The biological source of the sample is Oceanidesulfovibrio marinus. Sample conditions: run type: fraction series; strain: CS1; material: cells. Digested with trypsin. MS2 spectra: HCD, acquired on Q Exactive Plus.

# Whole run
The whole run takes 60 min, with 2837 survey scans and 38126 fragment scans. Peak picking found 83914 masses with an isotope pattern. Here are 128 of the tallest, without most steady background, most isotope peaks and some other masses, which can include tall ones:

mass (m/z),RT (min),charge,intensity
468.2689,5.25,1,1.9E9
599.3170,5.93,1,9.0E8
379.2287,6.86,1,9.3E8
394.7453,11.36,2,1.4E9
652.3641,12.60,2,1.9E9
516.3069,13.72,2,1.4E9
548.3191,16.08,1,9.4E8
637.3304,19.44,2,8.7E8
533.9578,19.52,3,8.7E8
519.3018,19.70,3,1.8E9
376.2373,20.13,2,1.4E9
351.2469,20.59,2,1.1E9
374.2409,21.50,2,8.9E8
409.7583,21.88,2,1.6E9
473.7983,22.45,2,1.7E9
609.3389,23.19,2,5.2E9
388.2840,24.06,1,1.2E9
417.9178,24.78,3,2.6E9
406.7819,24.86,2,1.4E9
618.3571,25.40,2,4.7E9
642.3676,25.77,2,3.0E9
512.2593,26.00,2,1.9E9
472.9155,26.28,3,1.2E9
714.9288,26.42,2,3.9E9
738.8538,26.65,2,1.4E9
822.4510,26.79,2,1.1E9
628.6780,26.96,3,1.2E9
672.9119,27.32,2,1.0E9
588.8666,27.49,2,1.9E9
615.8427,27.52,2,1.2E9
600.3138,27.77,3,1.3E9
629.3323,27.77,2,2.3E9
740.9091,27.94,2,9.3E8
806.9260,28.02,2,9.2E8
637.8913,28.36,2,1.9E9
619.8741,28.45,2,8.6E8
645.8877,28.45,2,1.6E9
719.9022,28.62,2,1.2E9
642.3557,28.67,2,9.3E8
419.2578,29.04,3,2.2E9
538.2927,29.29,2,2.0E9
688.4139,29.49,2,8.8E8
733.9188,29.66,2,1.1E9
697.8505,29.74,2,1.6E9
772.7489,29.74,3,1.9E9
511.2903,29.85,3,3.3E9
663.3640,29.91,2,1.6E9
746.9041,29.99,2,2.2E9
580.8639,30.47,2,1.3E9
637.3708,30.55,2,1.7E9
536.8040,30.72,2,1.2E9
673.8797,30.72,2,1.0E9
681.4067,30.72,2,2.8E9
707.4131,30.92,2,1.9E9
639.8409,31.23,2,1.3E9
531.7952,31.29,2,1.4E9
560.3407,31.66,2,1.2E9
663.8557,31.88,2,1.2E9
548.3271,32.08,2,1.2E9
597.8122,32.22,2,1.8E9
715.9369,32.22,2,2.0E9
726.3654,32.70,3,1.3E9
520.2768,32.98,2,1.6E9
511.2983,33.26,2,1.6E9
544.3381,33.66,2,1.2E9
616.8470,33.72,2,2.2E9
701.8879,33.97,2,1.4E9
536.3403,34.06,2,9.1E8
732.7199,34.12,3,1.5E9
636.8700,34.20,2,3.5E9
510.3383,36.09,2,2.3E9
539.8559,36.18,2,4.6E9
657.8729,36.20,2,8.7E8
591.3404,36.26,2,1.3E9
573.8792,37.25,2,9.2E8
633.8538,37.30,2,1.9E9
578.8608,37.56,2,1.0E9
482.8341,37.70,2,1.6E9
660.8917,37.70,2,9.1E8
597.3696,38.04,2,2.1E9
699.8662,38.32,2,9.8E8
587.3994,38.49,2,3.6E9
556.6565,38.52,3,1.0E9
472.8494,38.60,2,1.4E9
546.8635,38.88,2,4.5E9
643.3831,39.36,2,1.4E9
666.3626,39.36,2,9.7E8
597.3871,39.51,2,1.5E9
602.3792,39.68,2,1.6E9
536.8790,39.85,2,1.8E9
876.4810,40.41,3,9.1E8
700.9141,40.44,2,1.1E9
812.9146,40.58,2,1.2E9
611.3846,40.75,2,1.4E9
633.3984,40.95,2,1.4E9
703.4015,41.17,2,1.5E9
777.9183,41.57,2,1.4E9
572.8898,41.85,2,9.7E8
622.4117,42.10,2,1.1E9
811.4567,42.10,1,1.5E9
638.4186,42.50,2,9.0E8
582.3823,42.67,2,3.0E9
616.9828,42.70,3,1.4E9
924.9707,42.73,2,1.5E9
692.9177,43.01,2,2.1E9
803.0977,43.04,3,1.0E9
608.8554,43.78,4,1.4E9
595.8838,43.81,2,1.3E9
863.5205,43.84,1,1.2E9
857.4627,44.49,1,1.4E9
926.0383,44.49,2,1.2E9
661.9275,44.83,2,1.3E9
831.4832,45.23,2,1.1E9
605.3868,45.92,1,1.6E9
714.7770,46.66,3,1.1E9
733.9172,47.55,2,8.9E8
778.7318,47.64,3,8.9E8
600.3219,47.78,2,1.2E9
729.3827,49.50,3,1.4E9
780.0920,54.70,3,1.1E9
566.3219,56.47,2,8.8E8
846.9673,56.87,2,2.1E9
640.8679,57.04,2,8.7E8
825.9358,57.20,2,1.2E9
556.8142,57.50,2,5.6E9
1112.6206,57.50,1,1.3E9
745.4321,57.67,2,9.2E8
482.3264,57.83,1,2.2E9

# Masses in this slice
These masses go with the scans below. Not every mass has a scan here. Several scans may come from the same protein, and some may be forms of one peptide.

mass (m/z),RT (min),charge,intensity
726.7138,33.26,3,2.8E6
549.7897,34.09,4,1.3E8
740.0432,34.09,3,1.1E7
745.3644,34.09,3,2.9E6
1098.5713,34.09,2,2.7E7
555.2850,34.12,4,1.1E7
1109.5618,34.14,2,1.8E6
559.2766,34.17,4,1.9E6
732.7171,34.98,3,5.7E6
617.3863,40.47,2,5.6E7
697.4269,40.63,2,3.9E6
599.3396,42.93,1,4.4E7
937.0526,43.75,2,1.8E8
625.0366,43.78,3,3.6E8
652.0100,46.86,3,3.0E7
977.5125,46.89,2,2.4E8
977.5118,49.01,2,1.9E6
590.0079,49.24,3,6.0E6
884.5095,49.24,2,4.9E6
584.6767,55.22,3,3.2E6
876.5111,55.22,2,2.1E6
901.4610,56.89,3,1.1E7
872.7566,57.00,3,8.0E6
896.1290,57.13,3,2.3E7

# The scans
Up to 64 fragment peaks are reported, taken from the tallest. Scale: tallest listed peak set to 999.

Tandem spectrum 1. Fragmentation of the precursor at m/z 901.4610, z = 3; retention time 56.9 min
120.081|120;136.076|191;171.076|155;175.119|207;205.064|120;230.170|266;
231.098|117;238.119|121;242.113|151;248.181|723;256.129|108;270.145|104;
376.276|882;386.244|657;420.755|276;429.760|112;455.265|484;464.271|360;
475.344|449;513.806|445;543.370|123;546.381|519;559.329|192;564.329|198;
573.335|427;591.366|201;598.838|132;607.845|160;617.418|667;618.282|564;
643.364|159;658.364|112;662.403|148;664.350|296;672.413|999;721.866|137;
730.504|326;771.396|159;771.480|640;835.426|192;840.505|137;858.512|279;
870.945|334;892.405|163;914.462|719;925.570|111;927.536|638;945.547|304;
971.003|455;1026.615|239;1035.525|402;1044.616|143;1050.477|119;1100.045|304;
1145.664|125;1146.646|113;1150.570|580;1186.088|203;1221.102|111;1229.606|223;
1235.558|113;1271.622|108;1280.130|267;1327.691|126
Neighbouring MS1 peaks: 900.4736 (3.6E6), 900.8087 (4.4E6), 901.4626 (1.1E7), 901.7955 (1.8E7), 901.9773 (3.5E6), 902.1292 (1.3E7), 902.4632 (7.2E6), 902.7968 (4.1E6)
Identified fragments: immonium Y = 136.076; intact tag = 230.170; y1 = 376.276; y2 = 475.344; y3 = 546.381; y4 = 617.418; y5 = 730.504; b5 = 892.405; b7 = 1050.477; b9 = 1235.558
Best candidate: (tmt)-DVDWM(ox)SANAYDAAGM(ox)LLAAVK(tmt) (confidence 90%)
From: Branched-chain amino acid ABC transporter substrate-binding protein (E8L03_05720, A0ABX6NFS6)

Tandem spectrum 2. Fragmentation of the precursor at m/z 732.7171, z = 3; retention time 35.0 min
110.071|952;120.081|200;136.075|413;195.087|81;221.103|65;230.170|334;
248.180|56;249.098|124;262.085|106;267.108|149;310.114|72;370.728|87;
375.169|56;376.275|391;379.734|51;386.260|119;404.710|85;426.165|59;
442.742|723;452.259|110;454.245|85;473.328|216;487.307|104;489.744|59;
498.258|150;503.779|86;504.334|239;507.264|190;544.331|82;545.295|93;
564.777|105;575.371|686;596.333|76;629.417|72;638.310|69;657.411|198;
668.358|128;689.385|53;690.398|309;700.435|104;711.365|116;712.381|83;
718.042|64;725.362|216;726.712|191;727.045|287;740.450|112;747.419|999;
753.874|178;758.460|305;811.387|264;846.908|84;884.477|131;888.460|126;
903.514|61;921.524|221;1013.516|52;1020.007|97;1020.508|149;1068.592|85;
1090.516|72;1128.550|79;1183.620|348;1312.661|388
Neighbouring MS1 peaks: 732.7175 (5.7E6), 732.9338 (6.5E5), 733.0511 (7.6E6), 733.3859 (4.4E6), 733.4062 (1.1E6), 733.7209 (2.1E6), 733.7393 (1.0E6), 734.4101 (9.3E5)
Identified fragments: immonium H = 110.071; immonium F = 120.081; immonium Y = 136.075; int HG = 195.087; intact tag = 230.170; int EH-H2O = 249.098; int EH = 267.108; int HGD = 310.114; y1 = 376.275; b2 = 386.260; int YFD = 426.165; y6(2+) = 442.742; b3 = 487.307; y7-H2O(2+) = 498.258; y2 = 504.334; y7(2+) = 507.264; b4 = 544.331; y8(2+) = 564.777; y3 = 575.371; a5 = 629.417; y9(2+) = 638.310; b5 = 657.411; y4 = 690.398; b11(2+) = 725.362; precursor-H2O(3+) = 726.712; precursor-NH3(3+) = 727.045; b6-H2O = 740.450; y5 = 747.419; b12(2+) = 753.874; b6 = 758.460; b13(2+) = 811.387; b14(2+) = 846.908; y6 = 884.477; b7-H2O = 903.514; b7 = 921.524; y7 = 1013.516; b8 = 1068.592; y8 = 1128.550; b9 = 1183.620; b10 = 1312.661
Best candidate: (tmt)-GVTGLTYFDEHGDAQK(tmt) (confidence 99%)
From: Branched-chain amino acid ABC transporter substrate-binding protein (E8L03_05720, A0ABX6NFS6)

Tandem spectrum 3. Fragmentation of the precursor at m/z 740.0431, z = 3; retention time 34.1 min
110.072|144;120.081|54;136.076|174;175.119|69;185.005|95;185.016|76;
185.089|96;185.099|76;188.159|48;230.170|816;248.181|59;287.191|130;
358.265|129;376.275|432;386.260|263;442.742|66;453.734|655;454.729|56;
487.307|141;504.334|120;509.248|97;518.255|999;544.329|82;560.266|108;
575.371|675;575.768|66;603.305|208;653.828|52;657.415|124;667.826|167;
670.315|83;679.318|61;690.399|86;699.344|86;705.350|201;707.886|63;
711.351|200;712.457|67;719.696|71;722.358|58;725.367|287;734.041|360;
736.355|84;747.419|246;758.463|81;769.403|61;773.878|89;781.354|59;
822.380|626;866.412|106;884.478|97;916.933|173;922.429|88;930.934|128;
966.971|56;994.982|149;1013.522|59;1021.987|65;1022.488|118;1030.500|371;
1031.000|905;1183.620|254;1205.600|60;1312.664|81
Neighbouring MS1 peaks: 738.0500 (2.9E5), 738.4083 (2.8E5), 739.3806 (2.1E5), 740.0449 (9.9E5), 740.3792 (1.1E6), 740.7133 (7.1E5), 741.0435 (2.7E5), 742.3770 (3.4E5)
Compared with scan 2, this peptide measures about 21.98 Da heavier. Shared peaks include that scan's y1, y2, y3, y4, y5, y6, y6(2+) and y7. Shifted by that mass, divided by the ion's charge: scan 2's b9 to 1205.600, b11(2+) to 736.355, b13(2+) to 822.380, y8(2+) to 575.768.
Identified fragments: immonium H = 110.072; immonium F = 120.081; immonium Y = 136.076; intact tag = 230.170; b1 = 287.191; a2 = 358.265; y1 = 376.275; b2 = 386.260; y6(2+) = 442.742; b3 = 487.307; y2 = 504.334; b4 = 544.329; y3 = 575.371; y8(2+) = 575.768; b5 = 657.415; y4 = 690.399; precursor-H2O(3+) = 734.041; b11(2+) = 736.355; y5 = 747.419; b6 = 758.463; y11(2+) = 781.354; b13(2+) = 822.380; y13(2+) = 866.412; y6 = 884.478; y14(2+) = 916.933; y7 = 1013.522; b9 = 1205.600
Best candidate: (tmt)-GVTGLTYFDEHGDAQK(tmt) and a sodium ion in place of a proton (+21.982 Da), position not fixed by the fragments (confidence 90%)
From: Branched-chain amino acid ABC transporter substrate-binding protein (E8L03_05720, A0ABX6NFS6)

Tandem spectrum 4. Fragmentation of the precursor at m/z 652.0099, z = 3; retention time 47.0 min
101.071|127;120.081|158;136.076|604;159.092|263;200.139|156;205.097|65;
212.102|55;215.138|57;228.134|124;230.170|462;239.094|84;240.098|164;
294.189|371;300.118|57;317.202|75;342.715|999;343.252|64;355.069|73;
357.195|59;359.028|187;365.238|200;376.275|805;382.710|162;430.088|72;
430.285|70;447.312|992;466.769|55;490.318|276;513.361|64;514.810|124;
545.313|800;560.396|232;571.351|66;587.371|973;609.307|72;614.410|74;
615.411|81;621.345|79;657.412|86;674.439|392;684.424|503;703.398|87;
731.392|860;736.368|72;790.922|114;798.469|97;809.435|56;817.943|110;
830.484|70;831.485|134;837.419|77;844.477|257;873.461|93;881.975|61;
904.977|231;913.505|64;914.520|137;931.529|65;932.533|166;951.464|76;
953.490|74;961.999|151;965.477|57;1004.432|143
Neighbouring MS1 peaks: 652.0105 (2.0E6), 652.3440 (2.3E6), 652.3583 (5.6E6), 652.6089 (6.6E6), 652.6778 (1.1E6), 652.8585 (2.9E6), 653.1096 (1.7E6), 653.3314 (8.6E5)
Identified fragments: immonium F = 120.081; immonium Y = 136.076; b2 = 205.097; intact tag = 230.170; y1 = 376.275; y2-NH3 = 430.285; y2 = 447.312; y3 = 560.396; y4-NH3 = 657.412; y4 = 674.439; b10 = 1004.432
Best candidate: FGADGLDNVDYINLAK(tmt) (confidence 90%)
From: Branched-chain amino acid ABC transporter substrate-binding protein (E8L03_05720, A0ABX6NFS6)

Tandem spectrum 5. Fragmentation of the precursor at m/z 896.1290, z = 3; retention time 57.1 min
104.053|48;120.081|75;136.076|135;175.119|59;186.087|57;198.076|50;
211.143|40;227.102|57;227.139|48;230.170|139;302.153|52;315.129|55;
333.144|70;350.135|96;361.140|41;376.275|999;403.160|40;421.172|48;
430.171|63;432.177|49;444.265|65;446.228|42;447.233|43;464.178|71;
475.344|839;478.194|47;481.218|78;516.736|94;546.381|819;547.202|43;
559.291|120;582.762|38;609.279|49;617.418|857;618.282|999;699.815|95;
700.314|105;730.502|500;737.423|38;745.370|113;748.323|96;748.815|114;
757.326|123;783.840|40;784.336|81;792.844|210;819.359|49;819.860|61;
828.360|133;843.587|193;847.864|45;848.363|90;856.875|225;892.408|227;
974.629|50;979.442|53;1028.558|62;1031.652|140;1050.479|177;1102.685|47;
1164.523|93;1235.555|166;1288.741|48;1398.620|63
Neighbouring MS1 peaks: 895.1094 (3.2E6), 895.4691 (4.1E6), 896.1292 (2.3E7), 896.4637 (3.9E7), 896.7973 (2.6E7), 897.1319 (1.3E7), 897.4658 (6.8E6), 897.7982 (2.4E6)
Compared with scan 1, this peptide measures about 16.00 Da lighter. The peaks in common include scan 1's b5, b7, b9, y1, y2, y3, y4 and y5.
Identified fragments: immonium M = 104.053; immonium Y = 136.076; int AN = 186.087; intact tag = 230.170; int GML = 302.153; int DAAG = 315.129; int AYD = 350.135; y1 = 376.275; int AYDA = 421.172; b2 = 444.265; int NAYD = 464.178; y2 = 475.344; y3 = 546.381; b3 = 559.291; y4 = 617.418; y5 = 730.502; b4 = 745.370; y6 = 843.587; b5 = 892.408; y7 = 974.629; b6 = 979.442; y8 = 1031.652; b7 = 1050.479; y9 = 1102.685; b8 = 1164.523; b9 = 1235.555; y11 = 1288.741; b10 = 1398.620
Best candidate: (tmt)-DVDWM(ox)SANAYDAAGMLLAAVK(tmt) (confidence 99%)
From: Branched-chain amino acid ABC transporter substrate-binding protein (E8L03_05720, A0ABX6NFS6)

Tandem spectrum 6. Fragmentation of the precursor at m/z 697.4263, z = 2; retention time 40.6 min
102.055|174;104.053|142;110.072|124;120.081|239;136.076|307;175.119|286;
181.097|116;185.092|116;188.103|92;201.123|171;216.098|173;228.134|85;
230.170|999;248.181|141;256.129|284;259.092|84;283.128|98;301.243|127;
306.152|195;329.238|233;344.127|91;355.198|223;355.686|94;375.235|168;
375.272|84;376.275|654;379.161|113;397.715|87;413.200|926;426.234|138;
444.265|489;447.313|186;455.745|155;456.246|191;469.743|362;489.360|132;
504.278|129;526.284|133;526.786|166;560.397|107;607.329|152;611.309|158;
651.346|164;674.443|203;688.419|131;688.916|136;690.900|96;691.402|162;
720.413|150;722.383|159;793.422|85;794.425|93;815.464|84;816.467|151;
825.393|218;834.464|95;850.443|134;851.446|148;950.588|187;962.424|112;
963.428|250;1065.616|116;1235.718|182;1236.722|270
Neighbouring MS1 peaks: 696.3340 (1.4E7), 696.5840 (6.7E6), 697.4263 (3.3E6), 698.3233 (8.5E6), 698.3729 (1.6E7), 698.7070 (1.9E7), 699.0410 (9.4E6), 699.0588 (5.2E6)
Against scan 4, this peptide measures about 560.17 Da lighter. The peaks in common include scan 4's y1, y2, y3 and y4. Shifted by that mass: that scan's b10 to 444.265 (b2 here).
Identified fragments: immonium Y = 136.076; intact tag = 230.170; a1 = 301.243; b1 = 329.238; y1 = 376.275; b2 = 444.265; y2 = 447.313; y3 = 560.397; b3 = 607.329; y4 = 674.443; precursor-H2O(2+) = 688.419; precursor-NH3(2+) = 688.916; b4 = 720.413; b5 = 834.464; y6 = 950.588; y7 = 1065.616
Best candidate: (tmt)-VDYINLAK(tmt) (confidence 99%)
From: Branched-chain amino acid ABC transporter substrate-binding protein (E8L03_05720, A0ABX6NFS6)

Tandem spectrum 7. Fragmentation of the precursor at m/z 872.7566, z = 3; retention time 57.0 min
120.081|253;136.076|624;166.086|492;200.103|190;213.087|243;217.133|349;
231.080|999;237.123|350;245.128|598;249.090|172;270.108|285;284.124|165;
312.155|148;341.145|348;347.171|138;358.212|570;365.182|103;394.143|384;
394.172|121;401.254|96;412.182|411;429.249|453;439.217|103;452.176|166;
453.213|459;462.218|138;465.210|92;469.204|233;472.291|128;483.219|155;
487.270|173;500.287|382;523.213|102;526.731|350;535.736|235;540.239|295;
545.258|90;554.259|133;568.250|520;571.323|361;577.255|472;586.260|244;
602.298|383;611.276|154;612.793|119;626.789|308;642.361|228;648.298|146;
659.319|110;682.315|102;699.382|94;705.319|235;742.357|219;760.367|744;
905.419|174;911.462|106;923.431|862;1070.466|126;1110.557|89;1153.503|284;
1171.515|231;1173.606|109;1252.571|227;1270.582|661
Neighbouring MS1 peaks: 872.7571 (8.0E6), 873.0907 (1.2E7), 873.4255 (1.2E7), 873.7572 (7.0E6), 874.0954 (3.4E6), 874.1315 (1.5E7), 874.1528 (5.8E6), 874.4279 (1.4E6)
Identified fragments: immonium F = 120.081; immonium Y = 136.076; y1 = 166.086; int AAG = 200.103; y2 = 237.123; int GPD = 270.108; int PDA = 284.124; int AGPD = 341.145; y3-H2O = 347.171; int PFL = 358.212; y3 = 365.182; int PDAQ = 412.182; int PFLA = 429.249; int PDAQA = 483.219; b3 = 487.270; int PFLAA = 500.287; int PFLAAA = 571.323; b4 = 602.298; y6 = 648.298; b5 = 659.319; y7 = 705.319; b6-H2O = 742.357; b6 = 760.367; b7-H2O = 905.419; b7 = 923.431; b8 = 1070.466; b9-H2O = 1153.503; b9 = 1171.515; b10-H2O = 1252.571; b10 = 1270.582
Best candidate: (tmt)-DAADGTYM(ox)TVPFLAAAAGPDAQAF (confidence 99%)
From: Branched-chain amino acid ABC transporter substrate-binding protein (E8L03_05720, A0ABX6NFS6)

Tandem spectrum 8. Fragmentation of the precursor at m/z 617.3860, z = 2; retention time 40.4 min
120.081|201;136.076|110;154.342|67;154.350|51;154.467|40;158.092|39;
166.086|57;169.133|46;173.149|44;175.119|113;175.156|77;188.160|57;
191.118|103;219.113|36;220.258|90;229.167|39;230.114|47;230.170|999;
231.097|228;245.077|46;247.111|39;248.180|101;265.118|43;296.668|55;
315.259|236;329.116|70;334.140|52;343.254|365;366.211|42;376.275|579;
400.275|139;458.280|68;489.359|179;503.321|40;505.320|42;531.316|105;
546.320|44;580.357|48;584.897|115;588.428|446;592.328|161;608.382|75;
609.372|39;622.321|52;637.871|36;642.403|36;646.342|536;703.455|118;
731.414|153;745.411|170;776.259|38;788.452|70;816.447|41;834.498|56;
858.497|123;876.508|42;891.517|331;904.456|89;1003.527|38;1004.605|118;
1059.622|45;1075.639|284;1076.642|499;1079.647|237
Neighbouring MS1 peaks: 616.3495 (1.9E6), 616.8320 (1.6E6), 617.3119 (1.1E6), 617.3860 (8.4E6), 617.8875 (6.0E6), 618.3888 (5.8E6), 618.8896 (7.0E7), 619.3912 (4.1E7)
Identified fragments: intact tag = 230.170; a1 = 315.259; b1 = 343.254; y1 = 376.275; b2 = 400.275; y2 = 489.359; a3 = 503.321; b3 = 531.316; y3 = 588.428; precursor-H2O(2+) = 608.382; b4 = 646.342; y4 = 703.455; b5 = 745.411; y5 = 834.498; b6 = 858.497; y6 = 891.517
Best candidate: (tmt)-LGMDVIK(tmt) (confidence 99%)
From: Branched-chain amino acid ABC transporter substrate-binding protein (E8L03_05720, A0ABX6NFS6)

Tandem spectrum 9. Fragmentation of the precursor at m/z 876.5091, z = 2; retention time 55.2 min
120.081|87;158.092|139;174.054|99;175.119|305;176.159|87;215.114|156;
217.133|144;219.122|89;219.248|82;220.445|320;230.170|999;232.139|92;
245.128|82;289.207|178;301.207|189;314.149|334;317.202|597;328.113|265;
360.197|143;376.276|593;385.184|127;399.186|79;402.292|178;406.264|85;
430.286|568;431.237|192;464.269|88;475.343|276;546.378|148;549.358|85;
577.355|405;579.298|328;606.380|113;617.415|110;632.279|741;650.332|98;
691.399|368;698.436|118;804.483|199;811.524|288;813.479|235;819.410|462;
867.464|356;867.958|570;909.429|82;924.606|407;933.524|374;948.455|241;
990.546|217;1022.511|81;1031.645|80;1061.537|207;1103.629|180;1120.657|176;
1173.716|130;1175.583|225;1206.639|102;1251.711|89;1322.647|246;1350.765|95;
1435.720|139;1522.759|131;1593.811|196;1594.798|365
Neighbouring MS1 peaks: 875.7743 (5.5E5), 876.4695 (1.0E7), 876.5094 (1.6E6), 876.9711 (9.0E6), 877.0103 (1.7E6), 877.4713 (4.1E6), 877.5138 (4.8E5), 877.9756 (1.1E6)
Compared with scan 5, this peptide measures about 934.36 Da lighter. Shared peaks include that scan's y1, y2, y3, y4 and y8. Moved by the same mass: scan 5's b10 to 464.269 (b2 here).
Identified fragments: intact tag = 230.170; b1 = 301.207; y1 = 376.276; b2 = 464.269; y2 = 475.343; y3 = 546.378; b3 = 579.298; y4 = 617.415; b4 = 650.332; b7 = 909.429; b8 = 1022.511; y8 = 1031.645; y10 = 1173.716; b10 = 1206.639
Best candidate: (tmt)-AYDAAGMLLAAVK(tmt) (confidence 99%)
From: Branched-chain amino acid ABC transporter substrate-binding protein (E8L03_05720, A0ABX6NFS6)

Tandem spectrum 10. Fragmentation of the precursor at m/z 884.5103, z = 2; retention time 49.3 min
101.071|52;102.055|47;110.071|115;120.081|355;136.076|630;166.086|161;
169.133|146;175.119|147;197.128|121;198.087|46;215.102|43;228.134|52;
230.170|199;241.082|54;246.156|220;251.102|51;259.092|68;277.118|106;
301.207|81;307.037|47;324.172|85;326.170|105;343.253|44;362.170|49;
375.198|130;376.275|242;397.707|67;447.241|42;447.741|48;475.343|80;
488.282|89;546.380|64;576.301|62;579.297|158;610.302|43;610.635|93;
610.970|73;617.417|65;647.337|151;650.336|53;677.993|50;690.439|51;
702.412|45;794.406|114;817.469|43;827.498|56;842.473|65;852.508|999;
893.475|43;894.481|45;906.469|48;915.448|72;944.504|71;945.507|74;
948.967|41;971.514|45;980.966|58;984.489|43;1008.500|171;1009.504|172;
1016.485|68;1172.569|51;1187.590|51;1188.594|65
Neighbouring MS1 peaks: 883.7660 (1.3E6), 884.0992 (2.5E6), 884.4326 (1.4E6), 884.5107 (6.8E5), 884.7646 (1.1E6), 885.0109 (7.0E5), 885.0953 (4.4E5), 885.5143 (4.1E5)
Compared with scan 9, this peptide measures about 16.00 Da heavier. The peaks in common include that scan's b1, b3, b4, y1, y2, y3 and y4.
Identified fragments: immonium Y = 136.076; intact tag = 230.170; b1 = 301.207; y1 = 376.275; y2 = 475.343; y3 = 546.380; b3 = 579.297; y4 = 617.417; b4 = 650.336; precursor-CH4SO(2+) = 852.508
Best candidate: (tmt)-AYDAAGM(ox)LLAAVK(tmt) (confidence 85%)
From: Branched-chain amino acid ABC transporter substrate-binding protein (E8L03_05720, A0ABX6NFS6)

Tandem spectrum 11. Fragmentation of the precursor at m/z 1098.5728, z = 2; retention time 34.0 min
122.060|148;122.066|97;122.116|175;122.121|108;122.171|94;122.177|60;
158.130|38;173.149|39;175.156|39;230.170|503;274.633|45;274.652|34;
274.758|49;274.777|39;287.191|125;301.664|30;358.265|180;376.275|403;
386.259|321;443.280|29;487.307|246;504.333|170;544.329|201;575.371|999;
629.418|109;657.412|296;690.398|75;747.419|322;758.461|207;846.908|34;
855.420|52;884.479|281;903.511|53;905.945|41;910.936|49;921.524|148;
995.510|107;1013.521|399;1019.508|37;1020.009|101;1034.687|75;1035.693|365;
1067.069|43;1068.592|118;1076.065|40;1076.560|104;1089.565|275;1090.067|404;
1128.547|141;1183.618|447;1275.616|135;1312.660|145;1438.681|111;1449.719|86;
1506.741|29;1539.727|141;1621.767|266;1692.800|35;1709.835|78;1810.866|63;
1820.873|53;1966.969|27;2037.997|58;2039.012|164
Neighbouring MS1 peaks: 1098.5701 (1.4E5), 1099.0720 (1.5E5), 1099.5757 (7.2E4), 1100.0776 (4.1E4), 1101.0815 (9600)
Same neutral mass as scan 2, in a different charge state. The peaks in common include that scan's y1, y2, y3, y4, y5, y6, y7 and y8.
Identified fragments: intact tag = 230.170; b1 = 287.191; a2 = 358.265; y1 = 376.275; b2 = 386.259; b3 = 487.307; y2 = 504.333; b4 = 544.329; y3 = 575.371; a5 = 629.418; b5 = 657.412; y4 = 690.398; y5 = 747.419; b6 = 758.461; b14(2+) = 846.908; y13(2+) = 855.420; y6 = 884.479; b7-H2O = 903.511; y14(2+) = 905.945; b15(2+) = 910.936; b7 = 921.524; y7-H2O = 995.510; y7 = 1013.521; b8 = 1068.592; precursor-H2O(2+) = 1089.565; precursor-H2O(2+)+i = 1090.067; y8 = 1128.547; b9 = 1183.618; y9 = 1275.616; b10 = 1312.660; y10 = 1438.681; b11 = 1449.719; b12 = 1506.741; y11 = 1539.727; b13 = 1621.767; b14 = 1692.800; y13 = 1709.835; y14 = 1810.866; b15 = 1820.873
Best candidate: (tmt)-GVTGLTYFDEHGDAQK(tmt) (confidence 99%)
From: Branched-chain amino acid ABC transporter substrate-binding protein (E8L03_05720, A0ABX6NFS6)

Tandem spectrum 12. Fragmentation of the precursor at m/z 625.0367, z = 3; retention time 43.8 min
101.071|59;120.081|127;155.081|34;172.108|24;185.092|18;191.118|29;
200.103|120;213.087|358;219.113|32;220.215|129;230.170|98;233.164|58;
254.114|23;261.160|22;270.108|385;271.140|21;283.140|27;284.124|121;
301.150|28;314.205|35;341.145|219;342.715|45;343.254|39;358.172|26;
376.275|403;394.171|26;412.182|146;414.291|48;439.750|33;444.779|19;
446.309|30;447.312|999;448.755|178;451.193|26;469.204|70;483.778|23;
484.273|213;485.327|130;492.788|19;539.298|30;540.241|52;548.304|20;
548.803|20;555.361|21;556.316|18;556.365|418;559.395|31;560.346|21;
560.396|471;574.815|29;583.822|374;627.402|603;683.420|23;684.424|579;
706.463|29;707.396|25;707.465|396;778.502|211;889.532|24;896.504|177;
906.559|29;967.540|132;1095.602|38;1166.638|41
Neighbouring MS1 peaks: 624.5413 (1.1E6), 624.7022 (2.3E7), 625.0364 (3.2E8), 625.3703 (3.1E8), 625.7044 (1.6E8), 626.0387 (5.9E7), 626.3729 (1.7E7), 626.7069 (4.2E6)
Identified fragments: immonium Q = 101.071; immonium F = 120.081; int GP = 155.081; int AQ-CO = 172.108; int PD-CO = 185.092; int AF-CO = 191.118; int AQ = 200.103; int PD = 213.087; int AF = 219.113; intact tag = 230.170; int FI-CO = 233.164; int FI = 261.160; int GPD = 270.108; int AQA = 271.140; int PDA = 284.124; int AGPD = 341.145; b1 = 343.254; y1 = 376.275; int PDAQ = 412.182; b2 = 414.291; y2 = 447.312; b3 = 485.327; b4 = 556.365; y3 = 560.396; b5 = 627.402; b6 = 684.424; y4 = 707.465; y5 = 778.502; y6-NH3 = 889.532; b8 = 896.504; y6 = 906.559; b9 = 967.540; b10 = 1095.602; b11 = 1166.638
Best candidate: (tmt)-LAAAAGPDAQAFIAK(tmt) (confidence 99%)
From: Branched-chain amino acid ABC transporter substrate-binding protein (E8L03_05720, A0ABX6NFS6)

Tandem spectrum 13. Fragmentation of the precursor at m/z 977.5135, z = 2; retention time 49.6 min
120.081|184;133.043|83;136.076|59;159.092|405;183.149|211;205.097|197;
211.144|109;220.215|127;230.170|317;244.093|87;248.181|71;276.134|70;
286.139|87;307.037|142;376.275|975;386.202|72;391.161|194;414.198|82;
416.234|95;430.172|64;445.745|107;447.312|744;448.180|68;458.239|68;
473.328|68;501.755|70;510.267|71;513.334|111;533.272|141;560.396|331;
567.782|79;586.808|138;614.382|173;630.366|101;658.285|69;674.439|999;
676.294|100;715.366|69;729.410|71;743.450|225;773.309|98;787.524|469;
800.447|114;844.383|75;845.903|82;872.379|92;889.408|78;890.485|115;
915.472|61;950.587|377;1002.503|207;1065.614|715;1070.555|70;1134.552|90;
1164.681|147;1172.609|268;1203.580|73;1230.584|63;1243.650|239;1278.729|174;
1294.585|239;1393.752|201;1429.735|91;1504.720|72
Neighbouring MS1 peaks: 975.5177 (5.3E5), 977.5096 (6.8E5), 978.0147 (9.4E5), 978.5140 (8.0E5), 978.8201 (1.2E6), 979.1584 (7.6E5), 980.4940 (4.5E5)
Same neutral mass as scan 4, at another charge, but 3 min later. The peaks in common include scan 4's b2, y1, y2, y3 and y4.
Identified fragments: immonium F = 120.081; immonium Y = 136.076; b2 = 205.097; intact tag = 230.170; int GAD = 244.093; b3 = 276.134; int DGL = 286.139; y1 = 376.275; b4 = 391.161; b5-H2O = 430.172; y2 = 447.312; b5 = 448.180; y3 = 560.396; b7-H2O = 658.285; y4 = 674.439; b7 = 676.294; b8-NH3 = 773.309; y5 = 787.524; b9-NH3 = 872.379; b9 = 889.408; y6 = 950.587; y7 = 1065.614; y8 = 1164.681; y9 = 1278.729; y10 = 1393.752
Best candidate: FGADGLDNVDYINLAK(tmt) (confidence 99%)
From: Branched-chain amino acid ABC transporter substrate-binding protein (E8L03_05720, A0ABX6NFS6)

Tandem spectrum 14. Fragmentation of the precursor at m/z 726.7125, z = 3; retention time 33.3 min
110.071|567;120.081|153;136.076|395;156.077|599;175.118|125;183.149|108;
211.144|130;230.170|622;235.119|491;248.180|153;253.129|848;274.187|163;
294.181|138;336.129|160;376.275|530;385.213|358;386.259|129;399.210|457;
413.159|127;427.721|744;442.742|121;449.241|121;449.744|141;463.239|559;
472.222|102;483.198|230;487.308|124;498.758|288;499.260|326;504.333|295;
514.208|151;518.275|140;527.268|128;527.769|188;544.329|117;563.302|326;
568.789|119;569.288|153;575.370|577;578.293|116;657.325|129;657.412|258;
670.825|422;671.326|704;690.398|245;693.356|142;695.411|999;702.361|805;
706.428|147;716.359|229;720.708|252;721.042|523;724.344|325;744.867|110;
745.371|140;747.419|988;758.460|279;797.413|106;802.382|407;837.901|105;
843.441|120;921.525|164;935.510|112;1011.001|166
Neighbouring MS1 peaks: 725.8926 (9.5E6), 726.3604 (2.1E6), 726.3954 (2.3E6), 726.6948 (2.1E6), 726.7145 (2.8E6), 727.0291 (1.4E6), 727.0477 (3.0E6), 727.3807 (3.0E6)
Compared with scan 2, the neutral mass is about 18.01 Da lighter. Shared peaks include scan 2's b6, b7, y1, y2, y3, y4, y5 and y6(2+). Moved by the same mass, divided by the ion's charge: that scan's b11(2+) to 716.359, b12(2+) to 744.867, b13(2+) to 802.382, b14(2+) to 837.901.
Identified fragments: immonium H = 110.071; immonium F = 120.081; immonium Y = 136.076; intact tag = 230.170; y1 = 376.275; b2 = 386.259; y6(2+) = 442.742; b3 = 487.308; y2 = 504.333; b4 = 544.329; y3 = 575.370; b5 = 657.412; y4 = 690.398; b11(2+) = 716.359; precursor-H2O(3+) = 720.708; precursor-NH3(3+) = 721.042; b12(2+) = 744.867; b12(2+)+i = 745.371; y5 = 747.419; b6 = 758.460; b13(2+) = 802.382; b14(2+) = 837.901; b7 = 921.525
Best candidate: (tmt)-GVTGLTYFD(-h2o)EHGDAQK(tmt) (confidence 50%); else (tmt)-GVTGLTYFDE(-h2o)HGDAQK(tmt) (confidence 35%)
From: Branched-chain amino acid ABC transporter substrate-binding protein (E8L03_05720, A0ABX6NFS6)

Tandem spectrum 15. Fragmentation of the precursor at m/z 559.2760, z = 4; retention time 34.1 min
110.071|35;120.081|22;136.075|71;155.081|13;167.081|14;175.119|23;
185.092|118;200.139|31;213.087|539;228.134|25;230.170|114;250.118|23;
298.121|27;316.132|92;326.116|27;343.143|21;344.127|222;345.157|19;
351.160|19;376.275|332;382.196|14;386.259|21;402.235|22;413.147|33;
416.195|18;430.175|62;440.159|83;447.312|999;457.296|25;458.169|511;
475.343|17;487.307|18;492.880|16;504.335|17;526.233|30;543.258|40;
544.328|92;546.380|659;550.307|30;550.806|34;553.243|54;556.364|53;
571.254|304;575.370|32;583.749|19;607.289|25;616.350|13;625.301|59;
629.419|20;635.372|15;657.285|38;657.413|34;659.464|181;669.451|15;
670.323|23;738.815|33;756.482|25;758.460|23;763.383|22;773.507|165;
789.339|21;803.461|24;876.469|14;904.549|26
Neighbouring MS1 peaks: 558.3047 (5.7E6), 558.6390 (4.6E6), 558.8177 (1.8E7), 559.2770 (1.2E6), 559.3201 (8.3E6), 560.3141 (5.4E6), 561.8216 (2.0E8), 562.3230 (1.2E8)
Compared with scan 11, the neutral mass is about 37.94 Da heavier. The peaks in common include that scan's b2, b3, b4, b5, b6, y1, y2 and y3.
Identified fragments: immonium H = 110.071; immonium F = 120.081; immonium Y = 136.075; intact tag = 230.170; y7(3+) = 351.160; y1 = 376.275; b2 = 386.259; b3 = 487.307; y10(3+) = 492.880; y2 = 504.335; y7(2+) = 526.233; b4 = 544.328; y3 = 575.370; y8(2+) = 583.749; a5 = 629.419; y9(2+) = 657.285; b5 = 657.413; y10(2+) = 738.815; b6 = 758.460; y11(2+) = 789.339
Best candidate: (tmt)-GVTGLTYFDEHGDAQK(tmt) plus a calcium ion in place of two protons (+37.947 Da), site not determined (confidence 90%)
From: Branched-chain amino acid ABC transporter substrate-binding protein (E8L03_05720, A0ABX6NFS6)

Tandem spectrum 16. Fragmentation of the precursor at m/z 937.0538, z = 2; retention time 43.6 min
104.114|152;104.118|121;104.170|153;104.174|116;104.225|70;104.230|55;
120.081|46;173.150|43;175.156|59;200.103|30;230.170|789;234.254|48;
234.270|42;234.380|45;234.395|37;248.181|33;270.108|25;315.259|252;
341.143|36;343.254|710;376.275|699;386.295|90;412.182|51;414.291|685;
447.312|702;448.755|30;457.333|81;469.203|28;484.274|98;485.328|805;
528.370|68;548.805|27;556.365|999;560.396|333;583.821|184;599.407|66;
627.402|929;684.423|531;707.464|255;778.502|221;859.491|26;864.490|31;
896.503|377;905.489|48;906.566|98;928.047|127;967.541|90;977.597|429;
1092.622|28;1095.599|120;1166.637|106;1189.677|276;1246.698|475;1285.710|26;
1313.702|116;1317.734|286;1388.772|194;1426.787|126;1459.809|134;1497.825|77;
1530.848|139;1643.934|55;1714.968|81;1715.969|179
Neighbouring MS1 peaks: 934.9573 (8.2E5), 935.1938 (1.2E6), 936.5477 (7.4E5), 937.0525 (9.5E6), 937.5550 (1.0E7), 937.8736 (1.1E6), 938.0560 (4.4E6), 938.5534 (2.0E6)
The same neutral mass as scan 12, in a different charge state and at about the same time. Shared peaks include that scan's b10, b11, y1, y2, y3, y4, y5 and y6.
Identified fragments: immonium F = 120.081; int AQ = 200.103; intact tag = 230.170; int GPD = 270.108; a1 = 315.259; int AGPD = 341.143; b1 = 343.254; y1 = 376.275; a2 = 386.295; int PDAQ = 412.182; b2 = 414.291; y2 = 447.312; a3 = 457.333; b3 = 485.328; a4 = 528.370; b4 = 556.365; y3 = 560.396; a5 = 599.407; b5 = 627.402; b6 = 684.423; y4 = 707.464; y5 = 778.502; b8 = 896.503; y6 = 906.566; precursor-H2O(2+) = 928.047; b9 = 967.541; y7 = 977.597; y8 = 1092.622; b10 = 1095.599; b11 = 1166.637; y9 = 1189.677; y10 = 1246.698; a12 = 1285.710; b12 = 1313.702; y11 = 1317.734; y12 = 1388.772; b13 = 1426.787; y13 = 1459.809; b14 = 1497.825; y14 = 1530.848
Best candidate: (tmt)-LAAAAGPDAQAFIAK(tmt) (confidence 99%)
From: Branched-chain amino acid ABC transporter substrate-binding protein (E8L03_05720, A0ABX6NFS6)

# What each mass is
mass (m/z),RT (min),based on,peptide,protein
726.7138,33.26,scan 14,(tmt)-GVTGLTYFD(-h2o)EHGDAQK(tmt) (site uncertain),Branched-chain amino acid ABC transporter substrate-binding protein (A0ABX6NFS6)
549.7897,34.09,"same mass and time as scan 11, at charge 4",(tmt)-GVTGLTYFDEHGDAQK(tmt),Branched-chain amino acid ABC transporter substrate-binding protein (A0ABX6NFS6)
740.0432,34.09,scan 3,(tmt)-GVTGLTYFDEHGDAQK(tmt) + a sodium ion in place of a proton (+21.982 Da) (site open),Branched-chain amino acid ABC transporter substrate-binding protein (A0ABX6NFS6)
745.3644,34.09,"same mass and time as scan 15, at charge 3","(tmt)-GVTGLTYFDEHGDAQK(tmt) and a calcium ion in place of two protons (+37.947 Da), position not fixed by the fragments",Branched-chain amino acid ABC transporter substrate-binding protein (A0ABX6NFS6)
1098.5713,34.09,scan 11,(tmt)-GVTGLTYFDEHGDAQK(tmt),Branched-chain amino acid ABC transporter substrate-binding protein (A0ABX6NFS6)
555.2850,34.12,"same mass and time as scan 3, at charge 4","(tmt)-GVTGLTYFDEHGDAQK(tmt) plus a sodium ion in place of a proton (+21.982 Da), site not determined",Branched-chain amino acid ABC transporter substrate-binding protein (A0ABX6NFS6)
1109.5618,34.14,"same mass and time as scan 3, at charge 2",(tmt)-GVTGLTYFDEHGDAQK(tmt) with a sodium ion in place of a proton (+21.982 Da) (unlocalised),Branched-chain amino acid ABC transporter substrate-binding protein (A0ABX6NFS6)
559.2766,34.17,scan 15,(tmt)-GVTGLTYFDEHGDAQK(tmt) with a calcium ion in place of two protons (+37.947 Da); the site is not settled,Branched-chain amino acid ABC transporter substrate-binding protein (A0ABX6NFS6)
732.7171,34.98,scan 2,(tmt)-GVTGLTYFDEHGDAQK(tmt),Branched-chain amino acid ABC transporter substrate-binding protein (A0ABX6NFS6)
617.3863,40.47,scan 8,(tmt)-LGMDVIK(tmt),Branched-chain amino acid ABC transporter substrate-binding protein (A0ABX6NFS6)
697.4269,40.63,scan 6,(tmt)-VDYINLAK(tmt),Branched-chain amino acid ABC transporter substrate-binding protein (A0ABX6NFS6)
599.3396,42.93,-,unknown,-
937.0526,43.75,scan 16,(tmt)-LAAAAGPDAQAFIAK(tmt),Branched-chain amino acid ABC transporter substrate-binding protein (A0ABX6NFS6)
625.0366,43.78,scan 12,(tmt)-LAAAAGPDAQAFIAK(tmt),Branched-chain amino acid ABC transporter substrate-binding protein (A0ABX6NFS6)
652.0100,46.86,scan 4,FGADGLDNVDYINLAK(tmt),Branched-chain amino acid ABC transporter substrate-binding protein (A0ABX6NFS6)
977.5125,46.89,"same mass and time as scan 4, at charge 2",FGADGLDNVDYINLAK(tmt),Branched-chain amino acid ABC transporter substrate-binding protein (A0ABX6NFS6)
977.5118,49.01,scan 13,FGADGLDNVDYINLAK(tmt),Branched-chain amino acid ABC transporter substrate-binding protein (A0ABX6NFS6)
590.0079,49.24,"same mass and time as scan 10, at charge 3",(tmt)-AYDAAGM(ox)LLAAVK(tmt),Branched-chain amino acid ABC transporter substrate-binding protein (A0ABX6NFS6)
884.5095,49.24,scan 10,(tmt)-AYDAAGM(ox)LLAAVK(tmt),Branched-chain amino acid ABC transporter substrate-binding protein (A0ABX6NFS6)
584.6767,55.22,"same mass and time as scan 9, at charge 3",(tmt)-AYDAAGMLLAAVK(tmt),Branched-chain amino acid ABC transporter substrate-binding protein (A0ABX6NFS6)
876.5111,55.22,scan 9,(tmt)-AYDAAGMLLAAVK(tmt),Branched-chain amino acid ABC transporter substrate-binding protein (A0ABX6NFS6)
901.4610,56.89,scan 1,(tmt)-DVDWM(ox)SANAYDAAGM(ox)LLAAVK(tmt),Branched-chain amino acid ABC transporter substrate-binding protein (A0ABX6NFS6)
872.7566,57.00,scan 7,(tmt)-DAADGTYM(ox)TVPFLAAAAGPDAQAF,Branched-chain amino acid ABC transporter substrate-binding protein (A0ABX6NFS6)
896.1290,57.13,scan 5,(tmt)-DVDWM(ox)SANAYDAAGMLLAAVK(tmt),Branched-chain amino acid ABC transporter substrate-binding protein (A0ABX6NFS6)

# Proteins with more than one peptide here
- Scans 1, 2, 3, 4, 5, 6, 7, 8, 9, 10, 11, 12, 13, 14, 15 and 16: 8 peptides of Branched-chain amino acid ABC transporter substrate-binding protein (E8L03_05720, A0ABX6NFS6). These scans cover residues 246-295, 303-323 and 348-363 of its 383 residues.